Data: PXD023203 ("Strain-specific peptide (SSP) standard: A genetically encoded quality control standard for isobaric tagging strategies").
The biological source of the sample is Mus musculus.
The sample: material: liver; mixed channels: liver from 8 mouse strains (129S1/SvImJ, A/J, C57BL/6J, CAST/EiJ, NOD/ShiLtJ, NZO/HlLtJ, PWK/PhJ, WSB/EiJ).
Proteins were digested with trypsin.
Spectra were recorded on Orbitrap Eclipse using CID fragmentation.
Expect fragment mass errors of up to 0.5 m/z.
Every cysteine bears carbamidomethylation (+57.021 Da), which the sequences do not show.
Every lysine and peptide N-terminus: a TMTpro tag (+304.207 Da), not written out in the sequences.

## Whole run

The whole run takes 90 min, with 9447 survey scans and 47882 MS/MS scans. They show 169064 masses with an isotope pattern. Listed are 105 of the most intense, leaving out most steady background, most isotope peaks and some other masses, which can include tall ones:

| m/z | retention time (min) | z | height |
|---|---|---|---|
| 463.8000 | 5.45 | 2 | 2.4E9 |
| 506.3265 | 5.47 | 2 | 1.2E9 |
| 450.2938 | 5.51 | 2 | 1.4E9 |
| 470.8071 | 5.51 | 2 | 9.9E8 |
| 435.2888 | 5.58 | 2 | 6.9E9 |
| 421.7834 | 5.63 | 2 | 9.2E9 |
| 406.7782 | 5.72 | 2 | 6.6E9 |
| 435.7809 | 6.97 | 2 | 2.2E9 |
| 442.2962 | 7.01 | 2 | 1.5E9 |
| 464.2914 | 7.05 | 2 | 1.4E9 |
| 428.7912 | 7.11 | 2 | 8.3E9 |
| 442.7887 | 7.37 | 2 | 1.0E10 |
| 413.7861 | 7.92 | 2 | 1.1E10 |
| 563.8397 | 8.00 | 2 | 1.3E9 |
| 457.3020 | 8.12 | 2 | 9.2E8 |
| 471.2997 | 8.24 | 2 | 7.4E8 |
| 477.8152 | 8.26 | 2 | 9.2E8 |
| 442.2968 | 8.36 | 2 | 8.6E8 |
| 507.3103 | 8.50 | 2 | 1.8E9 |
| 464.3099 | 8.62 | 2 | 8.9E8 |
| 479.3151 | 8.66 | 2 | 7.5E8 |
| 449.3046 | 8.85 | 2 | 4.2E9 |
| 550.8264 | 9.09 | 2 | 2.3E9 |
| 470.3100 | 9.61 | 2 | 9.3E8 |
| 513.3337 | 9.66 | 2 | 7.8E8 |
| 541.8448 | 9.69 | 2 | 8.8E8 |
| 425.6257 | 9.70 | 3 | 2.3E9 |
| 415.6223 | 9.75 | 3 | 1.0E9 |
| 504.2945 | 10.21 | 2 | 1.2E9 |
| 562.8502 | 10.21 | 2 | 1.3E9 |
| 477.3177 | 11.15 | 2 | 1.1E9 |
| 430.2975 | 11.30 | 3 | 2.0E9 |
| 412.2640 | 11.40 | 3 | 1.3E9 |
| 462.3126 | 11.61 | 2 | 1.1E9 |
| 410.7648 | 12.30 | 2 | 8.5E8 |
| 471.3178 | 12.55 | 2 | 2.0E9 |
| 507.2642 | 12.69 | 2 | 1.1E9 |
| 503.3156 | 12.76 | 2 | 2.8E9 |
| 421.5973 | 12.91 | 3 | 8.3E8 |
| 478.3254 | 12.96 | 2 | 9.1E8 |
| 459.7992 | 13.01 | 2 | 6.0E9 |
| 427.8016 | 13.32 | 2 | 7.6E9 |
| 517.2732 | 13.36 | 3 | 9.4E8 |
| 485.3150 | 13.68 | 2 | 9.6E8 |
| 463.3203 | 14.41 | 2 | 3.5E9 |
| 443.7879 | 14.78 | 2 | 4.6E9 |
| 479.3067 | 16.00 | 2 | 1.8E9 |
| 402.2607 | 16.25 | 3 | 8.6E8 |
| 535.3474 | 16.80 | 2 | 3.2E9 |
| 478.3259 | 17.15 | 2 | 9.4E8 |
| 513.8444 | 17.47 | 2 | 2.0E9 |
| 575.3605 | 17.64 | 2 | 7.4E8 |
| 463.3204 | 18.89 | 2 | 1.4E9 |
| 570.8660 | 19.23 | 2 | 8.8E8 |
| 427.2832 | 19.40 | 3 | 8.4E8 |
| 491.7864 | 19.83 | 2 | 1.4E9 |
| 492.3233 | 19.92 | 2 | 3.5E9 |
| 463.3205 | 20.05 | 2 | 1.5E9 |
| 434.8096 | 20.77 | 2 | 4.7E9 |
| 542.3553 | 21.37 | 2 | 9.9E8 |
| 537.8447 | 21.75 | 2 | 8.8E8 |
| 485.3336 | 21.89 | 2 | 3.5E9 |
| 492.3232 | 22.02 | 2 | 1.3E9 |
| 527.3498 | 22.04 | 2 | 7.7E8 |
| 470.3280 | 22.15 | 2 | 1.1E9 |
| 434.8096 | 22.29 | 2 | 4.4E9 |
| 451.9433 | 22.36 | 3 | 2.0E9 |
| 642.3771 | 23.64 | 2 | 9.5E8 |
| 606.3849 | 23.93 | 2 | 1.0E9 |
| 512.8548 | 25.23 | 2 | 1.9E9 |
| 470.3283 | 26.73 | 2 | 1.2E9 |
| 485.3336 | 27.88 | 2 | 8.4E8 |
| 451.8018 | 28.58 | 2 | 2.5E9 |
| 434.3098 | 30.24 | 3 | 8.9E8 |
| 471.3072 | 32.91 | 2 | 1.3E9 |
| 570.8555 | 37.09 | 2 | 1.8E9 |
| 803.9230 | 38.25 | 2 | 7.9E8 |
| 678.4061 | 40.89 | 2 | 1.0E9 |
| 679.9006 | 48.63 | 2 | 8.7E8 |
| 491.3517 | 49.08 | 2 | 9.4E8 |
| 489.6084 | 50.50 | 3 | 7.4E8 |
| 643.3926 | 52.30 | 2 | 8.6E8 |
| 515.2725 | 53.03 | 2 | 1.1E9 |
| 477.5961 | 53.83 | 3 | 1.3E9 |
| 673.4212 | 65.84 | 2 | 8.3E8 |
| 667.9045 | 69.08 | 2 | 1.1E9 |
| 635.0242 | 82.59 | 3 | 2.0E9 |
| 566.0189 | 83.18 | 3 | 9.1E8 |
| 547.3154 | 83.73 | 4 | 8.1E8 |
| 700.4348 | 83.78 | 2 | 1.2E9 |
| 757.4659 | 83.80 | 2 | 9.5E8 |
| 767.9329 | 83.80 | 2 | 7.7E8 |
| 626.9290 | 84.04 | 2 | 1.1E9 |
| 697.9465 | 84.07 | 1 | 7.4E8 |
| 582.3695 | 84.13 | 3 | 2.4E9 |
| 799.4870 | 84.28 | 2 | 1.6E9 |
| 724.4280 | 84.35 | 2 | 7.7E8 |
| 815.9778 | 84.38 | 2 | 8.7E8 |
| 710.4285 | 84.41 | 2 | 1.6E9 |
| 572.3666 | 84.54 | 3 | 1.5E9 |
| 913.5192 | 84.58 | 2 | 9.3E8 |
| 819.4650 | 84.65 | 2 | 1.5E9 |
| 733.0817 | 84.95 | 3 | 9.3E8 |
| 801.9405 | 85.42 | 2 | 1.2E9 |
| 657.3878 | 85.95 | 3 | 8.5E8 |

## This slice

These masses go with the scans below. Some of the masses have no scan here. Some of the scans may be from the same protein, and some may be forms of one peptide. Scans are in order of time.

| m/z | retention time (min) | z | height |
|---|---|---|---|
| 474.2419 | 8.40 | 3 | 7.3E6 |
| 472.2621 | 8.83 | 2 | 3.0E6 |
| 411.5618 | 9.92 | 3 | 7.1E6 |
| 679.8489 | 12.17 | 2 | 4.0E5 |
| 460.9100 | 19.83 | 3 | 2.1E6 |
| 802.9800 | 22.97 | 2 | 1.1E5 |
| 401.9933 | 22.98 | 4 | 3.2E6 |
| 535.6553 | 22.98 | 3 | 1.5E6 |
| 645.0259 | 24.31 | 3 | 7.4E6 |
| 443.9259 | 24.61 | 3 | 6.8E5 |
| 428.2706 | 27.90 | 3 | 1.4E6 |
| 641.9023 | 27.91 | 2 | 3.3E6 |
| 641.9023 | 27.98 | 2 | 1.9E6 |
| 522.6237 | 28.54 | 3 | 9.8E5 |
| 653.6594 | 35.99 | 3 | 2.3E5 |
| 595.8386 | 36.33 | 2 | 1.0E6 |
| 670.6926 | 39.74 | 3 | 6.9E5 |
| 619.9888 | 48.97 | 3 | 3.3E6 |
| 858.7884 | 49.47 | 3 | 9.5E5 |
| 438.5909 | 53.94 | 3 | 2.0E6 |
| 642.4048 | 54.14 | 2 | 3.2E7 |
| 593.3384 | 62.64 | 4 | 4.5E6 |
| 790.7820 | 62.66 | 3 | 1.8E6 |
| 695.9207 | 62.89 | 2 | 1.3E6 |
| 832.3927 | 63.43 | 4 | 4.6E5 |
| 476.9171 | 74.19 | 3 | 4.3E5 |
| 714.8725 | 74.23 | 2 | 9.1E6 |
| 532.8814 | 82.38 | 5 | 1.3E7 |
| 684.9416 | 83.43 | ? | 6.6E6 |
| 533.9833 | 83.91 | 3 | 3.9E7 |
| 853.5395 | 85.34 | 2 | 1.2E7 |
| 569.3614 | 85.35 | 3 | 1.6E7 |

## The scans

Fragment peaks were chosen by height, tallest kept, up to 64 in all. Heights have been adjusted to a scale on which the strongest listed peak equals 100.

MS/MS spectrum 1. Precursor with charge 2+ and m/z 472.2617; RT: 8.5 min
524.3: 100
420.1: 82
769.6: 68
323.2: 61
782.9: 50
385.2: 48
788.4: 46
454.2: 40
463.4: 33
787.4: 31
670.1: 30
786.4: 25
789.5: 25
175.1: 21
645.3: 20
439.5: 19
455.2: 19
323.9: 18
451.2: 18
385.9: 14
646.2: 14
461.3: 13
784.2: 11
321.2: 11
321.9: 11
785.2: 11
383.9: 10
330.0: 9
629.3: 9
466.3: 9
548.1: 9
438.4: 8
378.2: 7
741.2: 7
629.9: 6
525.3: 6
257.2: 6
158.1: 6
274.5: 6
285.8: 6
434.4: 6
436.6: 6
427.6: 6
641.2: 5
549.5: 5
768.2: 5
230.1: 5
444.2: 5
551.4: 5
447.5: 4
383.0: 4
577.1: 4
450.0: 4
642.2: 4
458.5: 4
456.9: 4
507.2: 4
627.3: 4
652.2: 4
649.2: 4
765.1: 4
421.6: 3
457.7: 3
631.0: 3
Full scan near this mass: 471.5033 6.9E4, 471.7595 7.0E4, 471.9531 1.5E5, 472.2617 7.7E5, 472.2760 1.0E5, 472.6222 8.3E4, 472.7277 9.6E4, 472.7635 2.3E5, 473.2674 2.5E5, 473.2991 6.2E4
Best candidate: unassigned

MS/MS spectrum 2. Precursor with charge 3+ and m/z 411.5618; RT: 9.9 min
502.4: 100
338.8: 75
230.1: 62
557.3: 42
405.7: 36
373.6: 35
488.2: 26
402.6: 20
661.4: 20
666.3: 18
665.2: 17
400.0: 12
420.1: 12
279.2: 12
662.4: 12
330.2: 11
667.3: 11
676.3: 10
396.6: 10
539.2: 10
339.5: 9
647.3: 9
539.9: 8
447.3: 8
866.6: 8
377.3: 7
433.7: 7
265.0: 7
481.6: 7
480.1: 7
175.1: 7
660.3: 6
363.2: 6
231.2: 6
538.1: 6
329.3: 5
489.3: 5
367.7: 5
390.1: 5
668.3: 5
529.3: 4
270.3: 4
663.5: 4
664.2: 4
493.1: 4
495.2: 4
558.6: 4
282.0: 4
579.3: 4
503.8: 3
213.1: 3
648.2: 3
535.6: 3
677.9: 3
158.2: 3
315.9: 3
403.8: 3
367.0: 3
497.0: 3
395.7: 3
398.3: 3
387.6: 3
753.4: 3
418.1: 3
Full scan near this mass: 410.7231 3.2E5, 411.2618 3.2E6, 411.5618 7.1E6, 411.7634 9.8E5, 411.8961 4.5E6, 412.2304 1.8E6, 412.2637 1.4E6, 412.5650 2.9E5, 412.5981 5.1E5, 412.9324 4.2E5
Best candidate: DHPVIHPN
Confidence: high, 99%
Lower-ranked matches: n/a
From: Choline dehydrogenase, mitochondrial (Chdh, Q8BJ64)
Ions assigned:
230.1: y(2)
480.1: y(4)
579.3: y(5)
676.3: y(6)
338.8: y(6)^2+
420.1: b(1)
557.3: b(2)
279.2: b(2)^2+
753.4: b(4)
377.3: b(4)^2+
866.6: b(5)
433.7: b(5)^2+
502.4: b(6)^2+
539.2: b(2)-H2O
529.3: a(2)
405.7: parent-H2O^3+

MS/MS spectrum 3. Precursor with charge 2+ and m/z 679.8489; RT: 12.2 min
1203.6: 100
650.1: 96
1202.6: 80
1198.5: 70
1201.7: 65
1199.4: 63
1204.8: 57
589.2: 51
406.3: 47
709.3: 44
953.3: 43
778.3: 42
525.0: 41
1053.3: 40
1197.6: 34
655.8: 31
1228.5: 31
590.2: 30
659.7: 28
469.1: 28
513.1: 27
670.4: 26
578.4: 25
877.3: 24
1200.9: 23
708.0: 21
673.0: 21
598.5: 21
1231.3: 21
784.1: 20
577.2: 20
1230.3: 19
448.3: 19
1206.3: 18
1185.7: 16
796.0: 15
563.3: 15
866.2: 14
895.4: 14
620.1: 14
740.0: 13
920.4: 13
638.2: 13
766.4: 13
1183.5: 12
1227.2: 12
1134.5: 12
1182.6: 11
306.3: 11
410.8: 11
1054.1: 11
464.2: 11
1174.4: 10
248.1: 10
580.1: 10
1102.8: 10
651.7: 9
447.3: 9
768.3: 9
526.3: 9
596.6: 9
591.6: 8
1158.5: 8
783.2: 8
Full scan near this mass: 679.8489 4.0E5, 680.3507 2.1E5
Best candidate: TSSESVGTMR
Confidence: high, 99%
Lower-ranked matches: n/a
From: Serine/threonine-protein kinase 3 (Stk3, Q9JI10)
Ions assigned:
464.2: y(4)
650.1: y(6)
866.2: y(8)
953.3: y(9)
580.1: b(3)
709.3: b(4)
895.4: b(6)
1053.3: b(8)
877.3: b(6)-H2O

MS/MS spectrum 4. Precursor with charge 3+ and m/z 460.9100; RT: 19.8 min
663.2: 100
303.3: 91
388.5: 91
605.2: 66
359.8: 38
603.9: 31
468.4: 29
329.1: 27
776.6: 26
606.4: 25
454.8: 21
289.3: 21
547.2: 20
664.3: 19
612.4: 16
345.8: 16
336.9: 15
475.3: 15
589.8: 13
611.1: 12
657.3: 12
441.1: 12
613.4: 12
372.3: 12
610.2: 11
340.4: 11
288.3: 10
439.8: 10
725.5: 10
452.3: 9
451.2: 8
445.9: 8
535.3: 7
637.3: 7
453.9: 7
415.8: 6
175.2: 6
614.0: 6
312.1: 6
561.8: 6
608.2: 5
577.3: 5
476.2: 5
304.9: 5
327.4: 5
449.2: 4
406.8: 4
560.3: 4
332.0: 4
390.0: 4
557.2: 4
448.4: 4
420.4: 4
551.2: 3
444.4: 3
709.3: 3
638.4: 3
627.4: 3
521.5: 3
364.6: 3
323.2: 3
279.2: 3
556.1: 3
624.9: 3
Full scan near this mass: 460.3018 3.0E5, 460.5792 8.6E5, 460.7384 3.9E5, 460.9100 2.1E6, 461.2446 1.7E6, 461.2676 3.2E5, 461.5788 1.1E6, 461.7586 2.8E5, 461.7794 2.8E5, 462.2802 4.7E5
Best candidate: YHLGMYHR
Confidence: high, 99%
Lower-ranked matches: n/a
From: 2-oxoglutarate dehydrogenase complex component E1 (Ogdh, Q60597)
Ions assigned:
175.2: y(1)
312.1: y(2)
475.3: y(3)
663.2: y(5)
776.6: y(6)
468.4: b(1)
605.2: b(2)
303.3: b(2)^2+
359.8: b(3)^2+
388.5: b(4)^2+
453.9: b(5)^2+
535.3: b(6)^2+
603.9: b(7)^2+
476.2: y(3) isotope
664.3: y(5) isotope

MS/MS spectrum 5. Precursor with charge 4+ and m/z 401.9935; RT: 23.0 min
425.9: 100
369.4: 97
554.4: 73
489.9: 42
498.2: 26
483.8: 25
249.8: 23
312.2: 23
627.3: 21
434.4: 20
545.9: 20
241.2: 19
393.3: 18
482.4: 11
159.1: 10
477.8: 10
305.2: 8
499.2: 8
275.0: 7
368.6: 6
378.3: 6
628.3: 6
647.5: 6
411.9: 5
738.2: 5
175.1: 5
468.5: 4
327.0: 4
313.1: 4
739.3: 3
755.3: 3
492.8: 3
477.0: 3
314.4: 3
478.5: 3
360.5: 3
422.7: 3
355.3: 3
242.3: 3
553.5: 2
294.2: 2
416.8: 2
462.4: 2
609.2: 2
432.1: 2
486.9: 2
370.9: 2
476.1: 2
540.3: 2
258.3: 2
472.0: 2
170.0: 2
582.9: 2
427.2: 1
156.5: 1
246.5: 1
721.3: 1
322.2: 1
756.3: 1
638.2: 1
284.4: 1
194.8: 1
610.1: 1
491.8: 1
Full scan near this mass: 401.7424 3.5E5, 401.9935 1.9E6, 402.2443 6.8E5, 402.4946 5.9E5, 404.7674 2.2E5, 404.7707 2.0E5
Best candidate: KIQEWHR
Confidence: high, 99%
Lower-ranked matches: n/a
From: Carboxylesterase 3A (Ces3a, Q63880) (or a close relative)
Ions assigned:
175.1: y(1)
312.2: y(2)
498.2: y(3)
249.8: y(3)^2+
627.3: y(4)
755.3: y(5)
378.3: y(5)^2+
369.4: b(1)^2+
489.9: b(3)^2+
554.4: b(4)^2+
647.5: b(5)^2+
477.8: b(6)^3+
294.2: y(2)-H2O
305.2: y(4)-H2O^2+
425.9: b(2)^2+ or y(6)-H2O^2+
159.1: imm W
499.2: y(3) isotope
628.3: y(4) isotope
756.3: y(5) isotope

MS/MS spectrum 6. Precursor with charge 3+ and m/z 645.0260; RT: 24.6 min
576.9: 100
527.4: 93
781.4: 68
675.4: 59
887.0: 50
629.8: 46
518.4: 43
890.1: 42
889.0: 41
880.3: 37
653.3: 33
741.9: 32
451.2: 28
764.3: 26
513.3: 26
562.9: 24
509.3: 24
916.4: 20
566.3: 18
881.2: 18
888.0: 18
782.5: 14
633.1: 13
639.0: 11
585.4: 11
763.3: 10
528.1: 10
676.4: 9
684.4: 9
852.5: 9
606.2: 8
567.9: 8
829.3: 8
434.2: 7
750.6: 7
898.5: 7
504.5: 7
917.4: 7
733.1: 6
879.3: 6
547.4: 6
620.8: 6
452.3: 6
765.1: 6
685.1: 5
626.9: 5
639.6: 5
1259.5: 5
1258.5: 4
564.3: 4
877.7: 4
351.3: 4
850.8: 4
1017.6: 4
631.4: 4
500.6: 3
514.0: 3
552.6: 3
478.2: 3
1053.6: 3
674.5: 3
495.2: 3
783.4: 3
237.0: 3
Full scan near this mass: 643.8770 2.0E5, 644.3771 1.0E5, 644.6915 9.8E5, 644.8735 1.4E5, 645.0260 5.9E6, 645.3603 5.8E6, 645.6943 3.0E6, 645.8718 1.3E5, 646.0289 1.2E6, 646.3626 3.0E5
Best candidate: ELQPGSHVQSDK
Confidence: high, 99%
Lower-ranked matches: n/a
From: Choline dehydrogenase, mitochondrial (Chdh, Q8BJ64)
Ions assigned:
451.2: y(1)
566.3: y(2)
653.3: y(3)
781.4: y(4)
880.3: y(5)
1017.6: y(6)
509.3: y(6)^2+
1258.5: y(9)
629.8: y(9)^2+
750.6: y(11)^2+
547.4: b(2)
675.4: b(3)
829.3: b(5)
916.4: b(6)
1053.6: b(7)
527.4: b(7)^2+
576.9: b(8)^2+
684.4: b(10)^2+
741.9: b(11)^2+
763.3: y(4)-H2O
764.3: y(4)-NH3
620.8: y(9)-H2O^2+
898.5: b(6)-H2O
518.4: b(7)-H2O^2+
567.9: b(8)-H2O^2+
639.0: parent-H2O^3+
452.3: y(1) isotope
676.4: b(3) isotope
765.1: y(4)-NH3 isotope
782.5: y(4) isotope
881.2: y(5) isotope
917.4: b(6) isotope

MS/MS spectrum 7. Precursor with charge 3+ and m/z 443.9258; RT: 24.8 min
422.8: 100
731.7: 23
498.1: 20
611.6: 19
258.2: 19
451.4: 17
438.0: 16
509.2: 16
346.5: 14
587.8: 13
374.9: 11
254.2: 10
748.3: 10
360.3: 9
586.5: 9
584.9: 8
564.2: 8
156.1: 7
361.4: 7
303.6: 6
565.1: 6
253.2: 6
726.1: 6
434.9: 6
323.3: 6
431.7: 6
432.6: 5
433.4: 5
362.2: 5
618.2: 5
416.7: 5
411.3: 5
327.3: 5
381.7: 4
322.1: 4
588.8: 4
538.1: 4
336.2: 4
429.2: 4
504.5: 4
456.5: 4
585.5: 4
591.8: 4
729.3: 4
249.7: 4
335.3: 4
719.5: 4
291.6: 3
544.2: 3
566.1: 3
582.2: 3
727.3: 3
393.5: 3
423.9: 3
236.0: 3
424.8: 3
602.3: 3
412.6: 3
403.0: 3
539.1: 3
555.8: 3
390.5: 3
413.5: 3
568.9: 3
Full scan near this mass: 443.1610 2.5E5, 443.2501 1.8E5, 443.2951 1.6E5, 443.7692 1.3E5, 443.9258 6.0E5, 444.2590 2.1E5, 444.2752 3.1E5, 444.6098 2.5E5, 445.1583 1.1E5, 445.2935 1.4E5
Best candidate: GM[Oxidation]PLLHSVR
Confidence: high, 99%
Lower-ranked matches: n/a
From: Long-chain fatty acid transport protein 5 (Slc27a5, Q4LDG0)
Ions assigned:
498.1: y(4)
611.6: y(5)
509.2: b(2)
719.5: b(4)
360.3: b(4)^2+
438.0: parent-H2O^3+

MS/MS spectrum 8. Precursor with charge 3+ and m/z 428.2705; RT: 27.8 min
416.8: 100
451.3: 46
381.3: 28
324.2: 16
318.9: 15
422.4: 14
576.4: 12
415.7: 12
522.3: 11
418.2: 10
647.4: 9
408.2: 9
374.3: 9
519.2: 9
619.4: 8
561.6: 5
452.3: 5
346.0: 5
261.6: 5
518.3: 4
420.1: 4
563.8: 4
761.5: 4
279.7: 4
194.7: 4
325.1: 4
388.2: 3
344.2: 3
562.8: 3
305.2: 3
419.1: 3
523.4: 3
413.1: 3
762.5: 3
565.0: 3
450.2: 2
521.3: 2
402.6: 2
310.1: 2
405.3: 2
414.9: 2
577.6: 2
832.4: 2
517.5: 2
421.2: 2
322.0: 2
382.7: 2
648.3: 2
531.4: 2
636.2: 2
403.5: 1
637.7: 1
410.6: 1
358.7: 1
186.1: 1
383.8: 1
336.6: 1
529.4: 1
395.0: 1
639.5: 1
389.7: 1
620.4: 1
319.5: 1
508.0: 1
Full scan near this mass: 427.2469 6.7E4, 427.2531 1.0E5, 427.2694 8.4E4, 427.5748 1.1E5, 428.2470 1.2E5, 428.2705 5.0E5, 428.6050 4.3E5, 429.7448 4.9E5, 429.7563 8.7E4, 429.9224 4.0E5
Best candidate: ITGANAK
Confidence: high, 99%
Lower-ranked matches: n/a
From: EH domain-containing protein 1 (Ehd1, Q9WVK4) (or a close relative)
Ions assigned:
451.3: y(1)
522.3: y(2)
261.6: y(2)^2+
318.9: y(3)^2+
418.2: b(1)
519.2: b(2)
576.4: b(3)
647.4: b(4)
324.2: b(4)^2+
761.5: b(5)
381.3: b(5)^2+
416.8: b(6)^2+
408.2: b(6)-H2O^2+ or b(6)-NH3^2+
619.4: y(3)-NH3 or a(4)
422.4: parent-H2O^3+
419.1: b(1) isotope
452.3: y(1) isotope
523.4: y(2) isotope
577.6: b(3) isotope
648.3: b(4) isotope

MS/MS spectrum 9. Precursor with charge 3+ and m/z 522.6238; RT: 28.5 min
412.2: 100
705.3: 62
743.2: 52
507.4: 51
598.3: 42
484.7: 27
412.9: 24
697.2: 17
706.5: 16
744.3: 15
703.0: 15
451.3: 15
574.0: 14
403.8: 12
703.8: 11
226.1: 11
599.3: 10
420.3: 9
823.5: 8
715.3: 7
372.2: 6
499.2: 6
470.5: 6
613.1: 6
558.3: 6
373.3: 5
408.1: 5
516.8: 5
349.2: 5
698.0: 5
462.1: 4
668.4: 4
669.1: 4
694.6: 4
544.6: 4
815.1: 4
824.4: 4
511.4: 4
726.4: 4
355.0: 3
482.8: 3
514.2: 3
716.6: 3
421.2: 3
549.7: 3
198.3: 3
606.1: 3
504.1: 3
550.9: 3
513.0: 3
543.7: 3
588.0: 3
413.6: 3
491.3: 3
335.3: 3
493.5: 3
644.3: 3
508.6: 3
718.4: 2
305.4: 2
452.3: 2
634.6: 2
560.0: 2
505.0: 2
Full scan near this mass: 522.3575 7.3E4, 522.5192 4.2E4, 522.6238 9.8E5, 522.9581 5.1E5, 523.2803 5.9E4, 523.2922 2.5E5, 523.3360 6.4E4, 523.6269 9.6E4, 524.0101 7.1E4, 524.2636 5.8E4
Best candidate: DAS[Formyl]HPQFK
Confidence: fairly high, 90%
Lower-ranked matches: n/a
From: Isochorismatase domain-containing protein 2A (Isoc2a, P85094)
Ions assigned:
451.3: y(1)
226.1: y(1)^2+
598.3: y(2)
726.4: y(3)
823.5: y(4)
412.2: y(4)^2+
574.0: y(7)^2+
420.3: b(1)
491.3: b(2)
743.2: b(4)
372.2: b(4)^2+
484.7: b(6)^2+
558.3: b(7)^2+
421.2: b(1) isotope
452.3: y(1) isotope
599.3: y(2) isotope
744.3: b(4) isotope
824.4: y(4) isotope

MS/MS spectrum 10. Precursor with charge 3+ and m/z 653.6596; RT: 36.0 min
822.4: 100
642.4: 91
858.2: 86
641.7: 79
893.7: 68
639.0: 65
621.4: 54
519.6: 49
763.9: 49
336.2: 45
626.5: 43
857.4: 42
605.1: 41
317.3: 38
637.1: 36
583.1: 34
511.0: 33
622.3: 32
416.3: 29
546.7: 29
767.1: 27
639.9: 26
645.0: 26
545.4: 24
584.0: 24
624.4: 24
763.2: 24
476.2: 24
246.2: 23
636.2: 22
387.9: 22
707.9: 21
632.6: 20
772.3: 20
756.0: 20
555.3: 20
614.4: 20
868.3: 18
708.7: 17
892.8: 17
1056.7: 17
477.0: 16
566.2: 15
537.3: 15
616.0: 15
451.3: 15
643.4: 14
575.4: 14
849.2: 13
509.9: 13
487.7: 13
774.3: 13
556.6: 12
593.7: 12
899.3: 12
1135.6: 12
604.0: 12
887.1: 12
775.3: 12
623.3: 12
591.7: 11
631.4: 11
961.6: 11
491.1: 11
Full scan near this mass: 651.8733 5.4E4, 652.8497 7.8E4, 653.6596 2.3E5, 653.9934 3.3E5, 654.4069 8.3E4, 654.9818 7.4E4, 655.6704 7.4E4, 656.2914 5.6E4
Best candidate: EFGETTSEQTEVAAR
Confidence: fairly high, 90%
Lower-ranked matches: n/a
From: Supervillin (Svil, Q8K4L3)
Ions assigned:
246.2: y(2)
317.3: y(3)
416.3: y(4)
545.4: y(5)
774.3: y(7)
387.9: y(7)^2+
546.7: y(10)^2+
868.3: b(5)
1056.7: b(7)
707.9: b(10)^2+
772.3: b(11)^2+
857.4: b(13)^2+

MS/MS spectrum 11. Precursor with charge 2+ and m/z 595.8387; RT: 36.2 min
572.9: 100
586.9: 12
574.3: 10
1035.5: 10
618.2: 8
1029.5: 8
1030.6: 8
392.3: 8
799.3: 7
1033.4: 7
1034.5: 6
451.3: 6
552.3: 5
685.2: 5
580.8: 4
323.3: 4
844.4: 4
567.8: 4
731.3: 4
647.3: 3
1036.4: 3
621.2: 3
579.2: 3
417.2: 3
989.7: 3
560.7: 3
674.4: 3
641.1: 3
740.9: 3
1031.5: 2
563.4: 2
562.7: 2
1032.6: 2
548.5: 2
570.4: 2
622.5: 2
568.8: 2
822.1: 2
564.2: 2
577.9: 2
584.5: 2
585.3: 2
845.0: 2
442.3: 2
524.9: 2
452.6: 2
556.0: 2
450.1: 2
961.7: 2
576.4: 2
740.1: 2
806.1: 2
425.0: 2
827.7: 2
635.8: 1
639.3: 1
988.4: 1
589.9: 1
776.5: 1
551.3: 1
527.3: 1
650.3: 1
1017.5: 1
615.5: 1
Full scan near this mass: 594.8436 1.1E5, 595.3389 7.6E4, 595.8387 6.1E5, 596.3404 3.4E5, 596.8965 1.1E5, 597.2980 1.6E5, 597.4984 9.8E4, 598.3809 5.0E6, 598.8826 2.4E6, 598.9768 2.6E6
Best candidate: SPEIIS[Formyl]GR
Confidence: medium, 75%
Lower-ranked matches: something else (very low, 25%)
From: Mitochondrial pyruvate carrier 1 (Mpc1, P63030), if the peptide is right
Ions assigned:
799.3: y(7)
618.2: b(3)
731.3: b(4)
844.4: b(5)
685.2: y(6)-NH3
586.9: parent-H2O^2+

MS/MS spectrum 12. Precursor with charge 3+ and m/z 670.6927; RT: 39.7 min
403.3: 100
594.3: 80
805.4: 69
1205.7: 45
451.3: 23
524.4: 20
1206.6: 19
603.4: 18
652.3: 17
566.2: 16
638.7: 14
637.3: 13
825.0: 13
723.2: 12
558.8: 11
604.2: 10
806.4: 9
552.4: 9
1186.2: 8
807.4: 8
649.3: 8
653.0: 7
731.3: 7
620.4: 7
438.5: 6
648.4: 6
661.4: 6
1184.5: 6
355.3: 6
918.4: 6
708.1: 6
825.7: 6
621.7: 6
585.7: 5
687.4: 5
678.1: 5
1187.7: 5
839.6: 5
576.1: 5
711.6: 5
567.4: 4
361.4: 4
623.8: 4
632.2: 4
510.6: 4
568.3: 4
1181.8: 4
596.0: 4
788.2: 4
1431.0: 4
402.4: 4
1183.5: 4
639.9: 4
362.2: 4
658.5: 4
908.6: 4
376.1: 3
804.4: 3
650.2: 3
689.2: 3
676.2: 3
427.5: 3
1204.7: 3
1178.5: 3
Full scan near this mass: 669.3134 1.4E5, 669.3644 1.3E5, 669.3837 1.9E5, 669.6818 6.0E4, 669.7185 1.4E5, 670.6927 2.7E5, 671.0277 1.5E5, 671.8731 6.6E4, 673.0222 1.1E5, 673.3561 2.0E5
Best candidate: EELQAN[Deamidated]GSAPAADK
Confidence: high, 99%
Lower-ranked matches: n/a
From: Myristoylated alanine-rich C-kinase substrate (Marcks, P26645)
Ions assigned:
451.3: y(1)
566.2: y(2)
637.3: y(3)
805.4: y(5)
403.3: y(5)^2+
676.2: b(3)
804.4: b(4)
524.4: b(7)^2+
1205.7: b(9)
603.4: b(9)^2+
687.4: b(11)^2+
723.2: b(12)^2+
558.8: b(8)-H2O^2+
594.3: b(9)-H2O^2+
806.4: y(5) isotope

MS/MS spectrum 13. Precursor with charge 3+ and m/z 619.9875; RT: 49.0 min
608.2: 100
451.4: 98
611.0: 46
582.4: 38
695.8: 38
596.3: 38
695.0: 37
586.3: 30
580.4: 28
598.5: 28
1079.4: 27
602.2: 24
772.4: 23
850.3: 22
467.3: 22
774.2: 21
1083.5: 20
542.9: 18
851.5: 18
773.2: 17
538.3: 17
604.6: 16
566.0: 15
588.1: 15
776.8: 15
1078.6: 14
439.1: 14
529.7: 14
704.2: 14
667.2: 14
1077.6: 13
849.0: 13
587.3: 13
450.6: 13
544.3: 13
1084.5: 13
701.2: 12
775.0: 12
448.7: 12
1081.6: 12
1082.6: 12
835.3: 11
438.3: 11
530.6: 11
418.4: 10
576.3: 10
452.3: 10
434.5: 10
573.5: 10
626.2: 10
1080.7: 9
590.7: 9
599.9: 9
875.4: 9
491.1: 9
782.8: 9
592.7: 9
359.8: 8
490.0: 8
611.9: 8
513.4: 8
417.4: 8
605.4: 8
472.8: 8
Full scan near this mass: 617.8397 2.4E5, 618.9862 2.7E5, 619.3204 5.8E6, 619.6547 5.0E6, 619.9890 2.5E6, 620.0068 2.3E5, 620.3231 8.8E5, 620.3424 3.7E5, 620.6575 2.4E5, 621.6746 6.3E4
Best candidate: DAPWTSNS[Formyl]SEK
Confidence: low, 40%
Lower-ranked matches: DAPWTSNSS[Formyl]EK (very low, 30%); DAPWTS[Formyl]NSSEK (very low, 15%); something else (very low, 15%)
From: Vigilin (Hdlbp, Q8VDJ3)
Ions assigned, taking the likeliest candidate:
451.4: y(1)
580.4: y(2)
667.2: y(3)
448.7: y(5)^2+
542.9: y(7)^2+
491.1: b(2)
774.2: b(4)
875.4: b(5)
438.3: b(5)^2+
596.3: b(8)^2+
704.2: b(10)^2+
472.8: b(6)-H2O^2+
452.3: y(1) isotope
775.0: b(4) isotope

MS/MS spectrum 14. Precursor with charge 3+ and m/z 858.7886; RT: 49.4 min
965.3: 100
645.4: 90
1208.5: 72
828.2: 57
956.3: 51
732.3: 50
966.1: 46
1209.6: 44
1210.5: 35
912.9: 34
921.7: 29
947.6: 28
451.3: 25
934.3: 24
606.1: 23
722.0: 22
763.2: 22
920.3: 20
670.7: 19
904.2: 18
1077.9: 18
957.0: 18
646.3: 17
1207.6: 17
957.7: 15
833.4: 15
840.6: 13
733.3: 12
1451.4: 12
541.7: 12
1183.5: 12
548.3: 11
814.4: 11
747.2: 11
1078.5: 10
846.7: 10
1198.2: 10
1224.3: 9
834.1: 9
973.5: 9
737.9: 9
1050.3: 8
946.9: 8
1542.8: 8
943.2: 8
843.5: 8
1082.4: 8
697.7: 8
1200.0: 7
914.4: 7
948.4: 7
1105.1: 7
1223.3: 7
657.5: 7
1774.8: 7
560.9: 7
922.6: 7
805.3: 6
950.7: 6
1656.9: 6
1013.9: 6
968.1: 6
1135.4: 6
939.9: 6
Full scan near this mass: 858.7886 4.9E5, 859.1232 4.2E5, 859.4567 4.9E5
Best candidate: DKDDQEWESTSPPK
Confidence: high, 99%
Lower-ranked matches: n/a
From: Death-associated protein 1 (Dap, Q91XC8)
Ions assigned:
451.3: y(1)
548.3: y(2)
645.4: y(3)
732.3: y(4)
833.4: y(5)
920.3: y(6)
747.2: y(10)^2+
1077.9: y(13)^2+
1082.4: b(4)
541.7: b(4)^2+
606.1: b(5)^2+
670.7: b(6)^2+
763.2: b(7)^2+
828.2: b(8)^2+
921.7: b(10)^2+
965.3: b(11)^2+
1013.9: b(12)^2+
737.9: y(10)-H2O^2+
912.9: b(10)-H2O^2+
956.3: b(11)-H2O^2+
646.3: y(3) isotope
733.3: y(4) isotope

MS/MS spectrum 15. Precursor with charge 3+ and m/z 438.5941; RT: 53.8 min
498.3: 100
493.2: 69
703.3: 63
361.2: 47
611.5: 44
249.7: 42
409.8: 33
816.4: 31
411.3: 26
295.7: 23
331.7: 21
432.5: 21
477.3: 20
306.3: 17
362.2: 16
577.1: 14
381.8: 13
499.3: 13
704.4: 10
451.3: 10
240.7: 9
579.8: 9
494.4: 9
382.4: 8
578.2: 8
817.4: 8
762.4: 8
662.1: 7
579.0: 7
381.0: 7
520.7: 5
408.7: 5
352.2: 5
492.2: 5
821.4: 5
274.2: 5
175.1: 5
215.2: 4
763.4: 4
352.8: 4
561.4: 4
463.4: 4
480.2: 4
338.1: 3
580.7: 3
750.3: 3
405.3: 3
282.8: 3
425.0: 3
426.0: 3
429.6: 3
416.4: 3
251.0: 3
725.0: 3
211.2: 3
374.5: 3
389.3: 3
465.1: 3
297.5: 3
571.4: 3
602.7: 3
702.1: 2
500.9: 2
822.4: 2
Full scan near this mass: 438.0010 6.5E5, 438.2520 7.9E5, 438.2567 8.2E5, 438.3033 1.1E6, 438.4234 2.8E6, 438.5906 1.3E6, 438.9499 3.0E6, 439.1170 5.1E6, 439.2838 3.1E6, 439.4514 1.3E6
Against scan 7, the neutral mass is about 16.00 Da lighter. Recurring here: that scan's y(4) and y(5). Shifted by that mass: that scan's b(2) to 493.2, b(4) to 703.3.
Best candidate: GMPLLHSVR
Confidence: high, 99%
Lower-ranked matches: n/a
From: Long-chain fatty acid transport protein 5 (Slc27a5, Q4LDG0)
Ions assigned:
175.1: y(1)
274.2: y(2)
361.2: y(3)
498.3: y(4)
249.7: y(4)^2+
611.5: y(5)
306.3: y(5)^2+
821.4: y(7)
411.3: y(7)^2+
493.2: b(2)
295.7: b(3)^2+
703.3: b(4)
816.4: b(5)
240.7: y(4)-H2O^2+
432.5: parent-H2O^3+
494.4: b(2) isotope
499.3: y(4) isotope
704.4: b(4) isotope
817.4: b(5) isotope
822.4: y(7) isotope

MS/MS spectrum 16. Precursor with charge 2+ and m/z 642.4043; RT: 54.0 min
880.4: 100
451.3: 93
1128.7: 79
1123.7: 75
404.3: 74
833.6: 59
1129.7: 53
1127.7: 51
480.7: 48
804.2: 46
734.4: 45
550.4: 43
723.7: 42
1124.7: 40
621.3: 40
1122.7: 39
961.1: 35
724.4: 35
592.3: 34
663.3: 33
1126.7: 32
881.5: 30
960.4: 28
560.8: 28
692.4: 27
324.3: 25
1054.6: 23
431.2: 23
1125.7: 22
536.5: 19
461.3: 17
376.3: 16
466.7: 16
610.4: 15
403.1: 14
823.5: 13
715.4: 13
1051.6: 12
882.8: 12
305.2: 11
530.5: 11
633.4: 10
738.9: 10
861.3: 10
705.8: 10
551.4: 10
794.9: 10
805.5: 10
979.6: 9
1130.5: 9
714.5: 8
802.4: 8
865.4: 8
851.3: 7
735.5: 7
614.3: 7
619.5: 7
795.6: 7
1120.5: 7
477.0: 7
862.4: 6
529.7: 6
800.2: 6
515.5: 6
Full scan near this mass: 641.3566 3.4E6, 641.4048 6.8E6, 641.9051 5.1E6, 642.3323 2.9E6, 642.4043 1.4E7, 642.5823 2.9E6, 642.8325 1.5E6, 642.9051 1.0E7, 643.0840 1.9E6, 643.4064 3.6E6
Best candidate: VGMAAVK
Confidence: high, 99%
Lower-ranked matches: n/a
From: Long-chain fatty acid transport protein 5 (Slc27a5, Q4LDG0)
Ions assigned:
451.3: y(1)
550.4: y(2)
621.3: y(3)
692.4: y(4)
823.5: y(5)
880.4: y(6)
404.3: b(1)
461.3: b(2)
592.3: b(3)
663.3: b(4)
734.4: b(5)
833.6: b(6)
376.3: a(1)
805.5: a(6) or y(5)-H2O
633.4: parent-H2O^2+
551.4: y(2) isotope
735.5: b(5) isotope
881.5: y(6) isotope

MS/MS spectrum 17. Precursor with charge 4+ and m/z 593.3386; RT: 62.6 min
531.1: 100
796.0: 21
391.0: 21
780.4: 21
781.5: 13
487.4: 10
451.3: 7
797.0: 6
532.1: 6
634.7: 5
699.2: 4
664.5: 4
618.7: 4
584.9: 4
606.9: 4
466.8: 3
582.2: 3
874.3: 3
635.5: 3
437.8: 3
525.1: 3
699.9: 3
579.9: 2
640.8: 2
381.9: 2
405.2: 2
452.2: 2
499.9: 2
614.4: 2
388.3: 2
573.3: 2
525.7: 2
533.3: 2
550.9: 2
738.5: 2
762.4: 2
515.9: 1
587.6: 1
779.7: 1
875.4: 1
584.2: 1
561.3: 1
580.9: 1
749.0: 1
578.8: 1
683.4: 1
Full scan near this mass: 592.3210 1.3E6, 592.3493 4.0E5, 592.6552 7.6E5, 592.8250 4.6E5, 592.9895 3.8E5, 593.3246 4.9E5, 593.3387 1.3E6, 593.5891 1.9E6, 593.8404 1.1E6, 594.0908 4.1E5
Best candidate: YYNEVGQKPTMK
Confidence: high, 99%
Lower-ranked matches: n/a
From: Ferrochelatase, mitochondrial (Fech, P22315)
Ions assigned:
451.3: y(1)
582.2: y(2)
780.4: y(4)
391.0: y(4)^2+
874.3: b(4)
487.4: b(5)^2+
579.9: b(7)^2+
796.0: b(8)^2+
531.1: b(8)^3+
452.2: y(1) isotope
781.5: y(4) isotope
875.4: b(4) isotope

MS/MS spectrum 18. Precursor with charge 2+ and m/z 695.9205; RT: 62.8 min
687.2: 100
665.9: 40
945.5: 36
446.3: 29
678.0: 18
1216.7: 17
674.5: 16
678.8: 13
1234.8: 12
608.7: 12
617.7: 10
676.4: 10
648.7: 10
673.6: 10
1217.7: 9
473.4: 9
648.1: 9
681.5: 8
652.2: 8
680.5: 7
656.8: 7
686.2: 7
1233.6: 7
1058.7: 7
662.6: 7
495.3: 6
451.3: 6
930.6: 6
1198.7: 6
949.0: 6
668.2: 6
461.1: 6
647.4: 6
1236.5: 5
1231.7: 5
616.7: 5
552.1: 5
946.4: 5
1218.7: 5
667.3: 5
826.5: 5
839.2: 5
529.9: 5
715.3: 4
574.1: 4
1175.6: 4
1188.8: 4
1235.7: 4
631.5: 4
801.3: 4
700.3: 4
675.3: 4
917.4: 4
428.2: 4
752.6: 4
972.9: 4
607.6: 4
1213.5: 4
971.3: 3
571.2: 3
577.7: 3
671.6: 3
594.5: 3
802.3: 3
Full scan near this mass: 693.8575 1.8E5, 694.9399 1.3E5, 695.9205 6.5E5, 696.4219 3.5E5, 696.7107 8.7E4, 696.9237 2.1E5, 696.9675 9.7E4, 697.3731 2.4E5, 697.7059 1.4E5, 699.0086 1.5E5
Best candidate: RELLELASR
Confidence: fairly high, 90%
Lower-ranked matches: n/a
From: Vigilin (Hdlbp, Q8VDJ3)
Ions assigned:
446.3: y(4)
930.6: y(8)
945.5: b(5)
473.4: b(5)^2+
1058.7: b(6)
1216.7: b(8)
428.2: y(4)-H2O
1198.7: b(8)-H2O
687.2: parent-H2O^2+
946.4: b(5) isotope
1217.7: b(8) isotope

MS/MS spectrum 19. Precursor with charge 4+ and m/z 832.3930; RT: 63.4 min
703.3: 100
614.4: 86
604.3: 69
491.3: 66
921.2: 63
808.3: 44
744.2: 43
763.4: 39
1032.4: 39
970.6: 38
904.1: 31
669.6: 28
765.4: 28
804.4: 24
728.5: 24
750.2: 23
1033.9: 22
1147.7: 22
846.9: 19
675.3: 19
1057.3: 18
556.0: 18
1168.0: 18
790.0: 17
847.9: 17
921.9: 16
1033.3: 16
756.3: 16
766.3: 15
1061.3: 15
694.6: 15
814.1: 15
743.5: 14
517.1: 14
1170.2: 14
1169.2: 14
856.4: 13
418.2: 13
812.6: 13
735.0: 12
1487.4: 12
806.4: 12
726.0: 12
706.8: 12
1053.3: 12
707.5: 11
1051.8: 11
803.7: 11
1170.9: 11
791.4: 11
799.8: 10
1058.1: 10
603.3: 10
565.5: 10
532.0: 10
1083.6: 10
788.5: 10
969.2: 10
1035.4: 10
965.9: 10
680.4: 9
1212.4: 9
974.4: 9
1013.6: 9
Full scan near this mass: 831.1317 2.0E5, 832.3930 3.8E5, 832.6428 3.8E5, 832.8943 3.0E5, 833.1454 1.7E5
Best candidate: FPDREENPVHSVEPS[Formyl]IQENGDEAGEGR
Confidence: fairly high, 85%
Lower-ranked matches: something else (very low, 15%)
From: Vigilin (Hdlbp, Q8VDJ3)
Ions assigned:
418.2: y(4)
744.2: y(14)^2+
808.3: y(15)^2+
763.4: b(10)^2+
856.4: b(12)^2+
921.2: b(13)^2+
614.4: b(13)^3+
1083.6: b(16)^2+
1147.7: b(17)^2+
1212.4: b(18)^2+
1051.8: b(26)^3+
904.1: y(9) or b(21)^3+

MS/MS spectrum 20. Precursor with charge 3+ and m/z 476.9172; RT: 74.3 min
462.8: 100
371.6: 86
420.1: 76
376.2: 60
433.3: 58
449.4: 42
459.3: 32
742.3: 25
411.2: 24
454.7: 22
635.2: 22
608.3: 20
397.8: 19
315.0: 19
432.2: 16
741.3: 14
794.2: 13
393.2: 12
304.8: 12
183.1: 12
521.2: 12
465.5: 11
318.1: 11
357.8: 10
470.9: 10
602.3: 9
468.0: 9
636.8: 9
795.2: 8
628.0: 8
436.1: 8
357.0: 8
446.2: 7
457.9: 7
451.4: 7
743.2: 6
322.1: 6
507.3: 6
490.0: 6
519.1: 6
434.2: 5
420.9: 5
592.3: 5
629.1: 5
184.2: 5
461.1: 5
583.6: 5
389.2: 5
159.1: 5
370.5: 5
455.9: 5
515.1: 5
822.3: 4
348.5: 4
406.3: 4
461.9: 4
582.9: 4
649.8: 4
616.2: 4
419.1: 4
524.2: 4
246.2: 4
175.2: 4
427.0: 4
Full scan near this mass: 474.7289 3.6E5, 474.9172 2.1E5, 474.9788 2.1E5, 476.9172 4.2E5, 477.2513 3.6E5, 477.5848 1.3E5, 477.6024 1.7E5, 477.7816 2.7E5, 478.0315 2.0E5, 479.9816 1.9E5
Best candidate: MAQWSQFAR
Confidence: high, 99%
Lower-ranked matches: n/a
From: Carboxylesterase 3A (Ces3a, Q63880) (or a close relative)
Ions assigned:
175.2: y(1)
246.2: y(2)
393.2: y(3)
521.2: y(4)
608.3: y(5)
304.8: y(5)^2+
397.8: y(6)^2+
461.9: y(7)^2+
507.3: b(2)
635.2: b(3)
411.2: b(4)^2+
454.7: b(5)^2+
592.3: b(7)^2+
376.2: y(3)-NH3
470.9: parent-H2O^3+
159.1: imm W

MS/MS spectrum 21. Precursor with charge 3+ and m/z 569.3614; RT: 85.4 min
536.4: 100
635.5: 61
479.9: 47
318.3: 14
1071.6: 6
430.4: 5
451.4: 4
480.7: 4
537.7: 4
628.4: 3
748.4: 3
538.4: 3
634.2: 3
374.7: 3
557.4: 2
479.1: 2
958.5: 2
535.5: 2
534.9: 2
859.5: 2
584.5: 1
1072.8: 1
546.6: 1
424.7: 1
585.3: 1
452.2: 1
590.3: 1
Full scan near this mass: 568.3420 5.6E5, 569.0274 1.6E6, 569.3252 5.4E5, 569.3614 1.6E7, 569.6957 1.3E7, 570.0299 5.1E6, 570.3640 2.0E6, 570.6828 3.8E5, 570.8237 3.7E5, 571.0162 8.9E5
Best candidate: DAAAILVLPSK
Confidence: high, 99%
Lower-ranked matches: n/a
From: Long-chain fatty acid transport protein 5 (Slc27a5, Q4LDG0)
Ions assigned:
451.4: y(1)
538.4: y(2)
635.5: y(3)
318.3: y(3)^2+
748.4: y(4)
374.7: y(4)^2+
537.7: y(7)^2+
859.5: b(6)
430.4: b(6)^2+
479.9: b(7)^2+
1071.6: b(8)
536.4: b(8)^2+
628.4: b(10)^2+
452.2: y(1) isotope
1072.8: b(8) isotope

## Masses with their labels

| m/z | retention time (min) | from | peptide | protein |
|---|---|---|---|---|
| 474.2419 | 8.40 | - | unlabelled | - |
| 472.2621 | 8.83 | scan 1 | unlabelled | - |
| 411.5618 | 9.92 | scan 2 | DHPVIHPN | Chdh |
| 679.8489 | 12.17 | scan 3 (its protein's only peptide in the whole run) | TSSESVGTMR | Stk3 (rests on one peptide) |
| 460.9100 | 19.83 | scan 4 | YHLGMYHR | Ogdh |
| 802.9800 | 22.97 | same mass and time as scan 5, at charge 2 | KIQEWHR | Ces3a (or a close relative) |
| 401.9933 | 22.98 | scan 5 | KIQEWHR | Ces3a (or a close relative) |
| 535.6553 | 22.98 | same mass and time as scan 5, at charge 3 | KIQEWHR | Ces3a (or a close relative) |
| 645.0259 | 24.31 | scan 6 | ELQPGSHVQSDK | Chdh |
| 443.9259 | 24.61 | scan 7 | GM[Oxidation]PLLHSVR | Slc27a5 |
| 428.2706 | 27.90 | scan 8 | ITGANAK | Ehd1 (or a close relative) |
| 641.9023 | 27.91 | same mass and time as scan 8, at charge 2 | ITGANAK | Ehd1 (or a close relative) |
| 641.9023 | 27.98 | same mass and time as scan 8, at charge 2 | ITGANAK | Ehd1 (or a close relative) |
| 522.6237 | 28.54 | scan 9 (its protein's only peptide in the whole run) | DAS[Formyl]HPQFK | Isoc2a (rests on one peptide) |
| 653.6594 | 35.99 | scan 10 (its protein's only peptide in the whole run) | EFGETTSEQTEVAAR | Svil (rests on one peptide) |
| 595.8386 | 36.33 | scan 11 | SPEIIS[Formyl]GR (uncertain) | Mpc1, if the peptide is right |
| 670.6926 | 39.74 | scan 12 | EELQAN[Deamidated]GSAPAADK | Marcks |
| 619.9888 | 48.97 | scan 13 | DAPWTSNS[Formyl]SEK (site uncertain) | Hdlbp |
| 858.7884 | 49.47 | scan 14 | DKDDQEWESTSPPK | Dap |
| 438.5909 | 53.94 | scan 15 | GMPLLHSVR | Slc27a5 |
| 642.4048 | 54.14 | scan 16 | VGMAAVK | Slc27a5 |
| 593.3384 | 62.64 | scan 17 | YYNEVGQKPTMK | Fech |
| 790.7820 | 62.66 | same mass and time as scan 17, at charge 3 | YYNEVGQKPTMK | Fech |
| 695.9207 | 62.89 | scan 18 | RELLELASR | Hdlbp |
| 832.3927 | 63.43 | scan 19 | FPDREENPVHSVEPS[Formyl]IQENGDEAGEGR | Hdlbp |
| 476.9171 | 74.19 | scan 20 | MAQWSQFAR | Ces3a (or a close relative) |
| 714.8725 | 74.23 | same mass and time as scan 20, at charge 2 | MAQWSQFAR | Ces3a (or a close relative) |
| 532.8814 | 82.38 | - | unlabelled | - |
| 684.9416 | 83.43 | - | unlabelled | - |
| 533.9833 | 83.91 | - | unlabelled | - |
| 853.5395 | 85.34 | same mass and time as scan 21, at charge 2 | DAAAILVLPSK | Slc27a5 |
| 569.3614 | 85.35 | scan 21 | DAAAILVLPSK | Slc27a5 |

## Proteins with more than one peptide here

- Scans 2 and 6: 2 peptides of Choline dehydrogenase, mitochondrial (Chdh, Q8BJ64). These scans cover residues 446-453 and 487-498 of its 596 residues.
- Scans 5 and 20: 2 peptides of Carboxylesterase 3A (Ces3a, Q63880). These scans cover residues 497-505 and 554-560 of its 571 residues. Each could also come from a close relative.
- Scans 7, 15, 16 and 21: 3 peptides of Long-chain fatty acid transport protein 5 (Slc27a5, Q4LDG0). These scans cover residues 172-182, 209-217 and 593-599 of its 689 residues.
- Scans 13, 18 and 19: 3 peptides of Vigilin (Hdlbp, Q8VDJ3). These scans cover residues 495-503, 909-935 and 1230-1240 of its 1268 residues.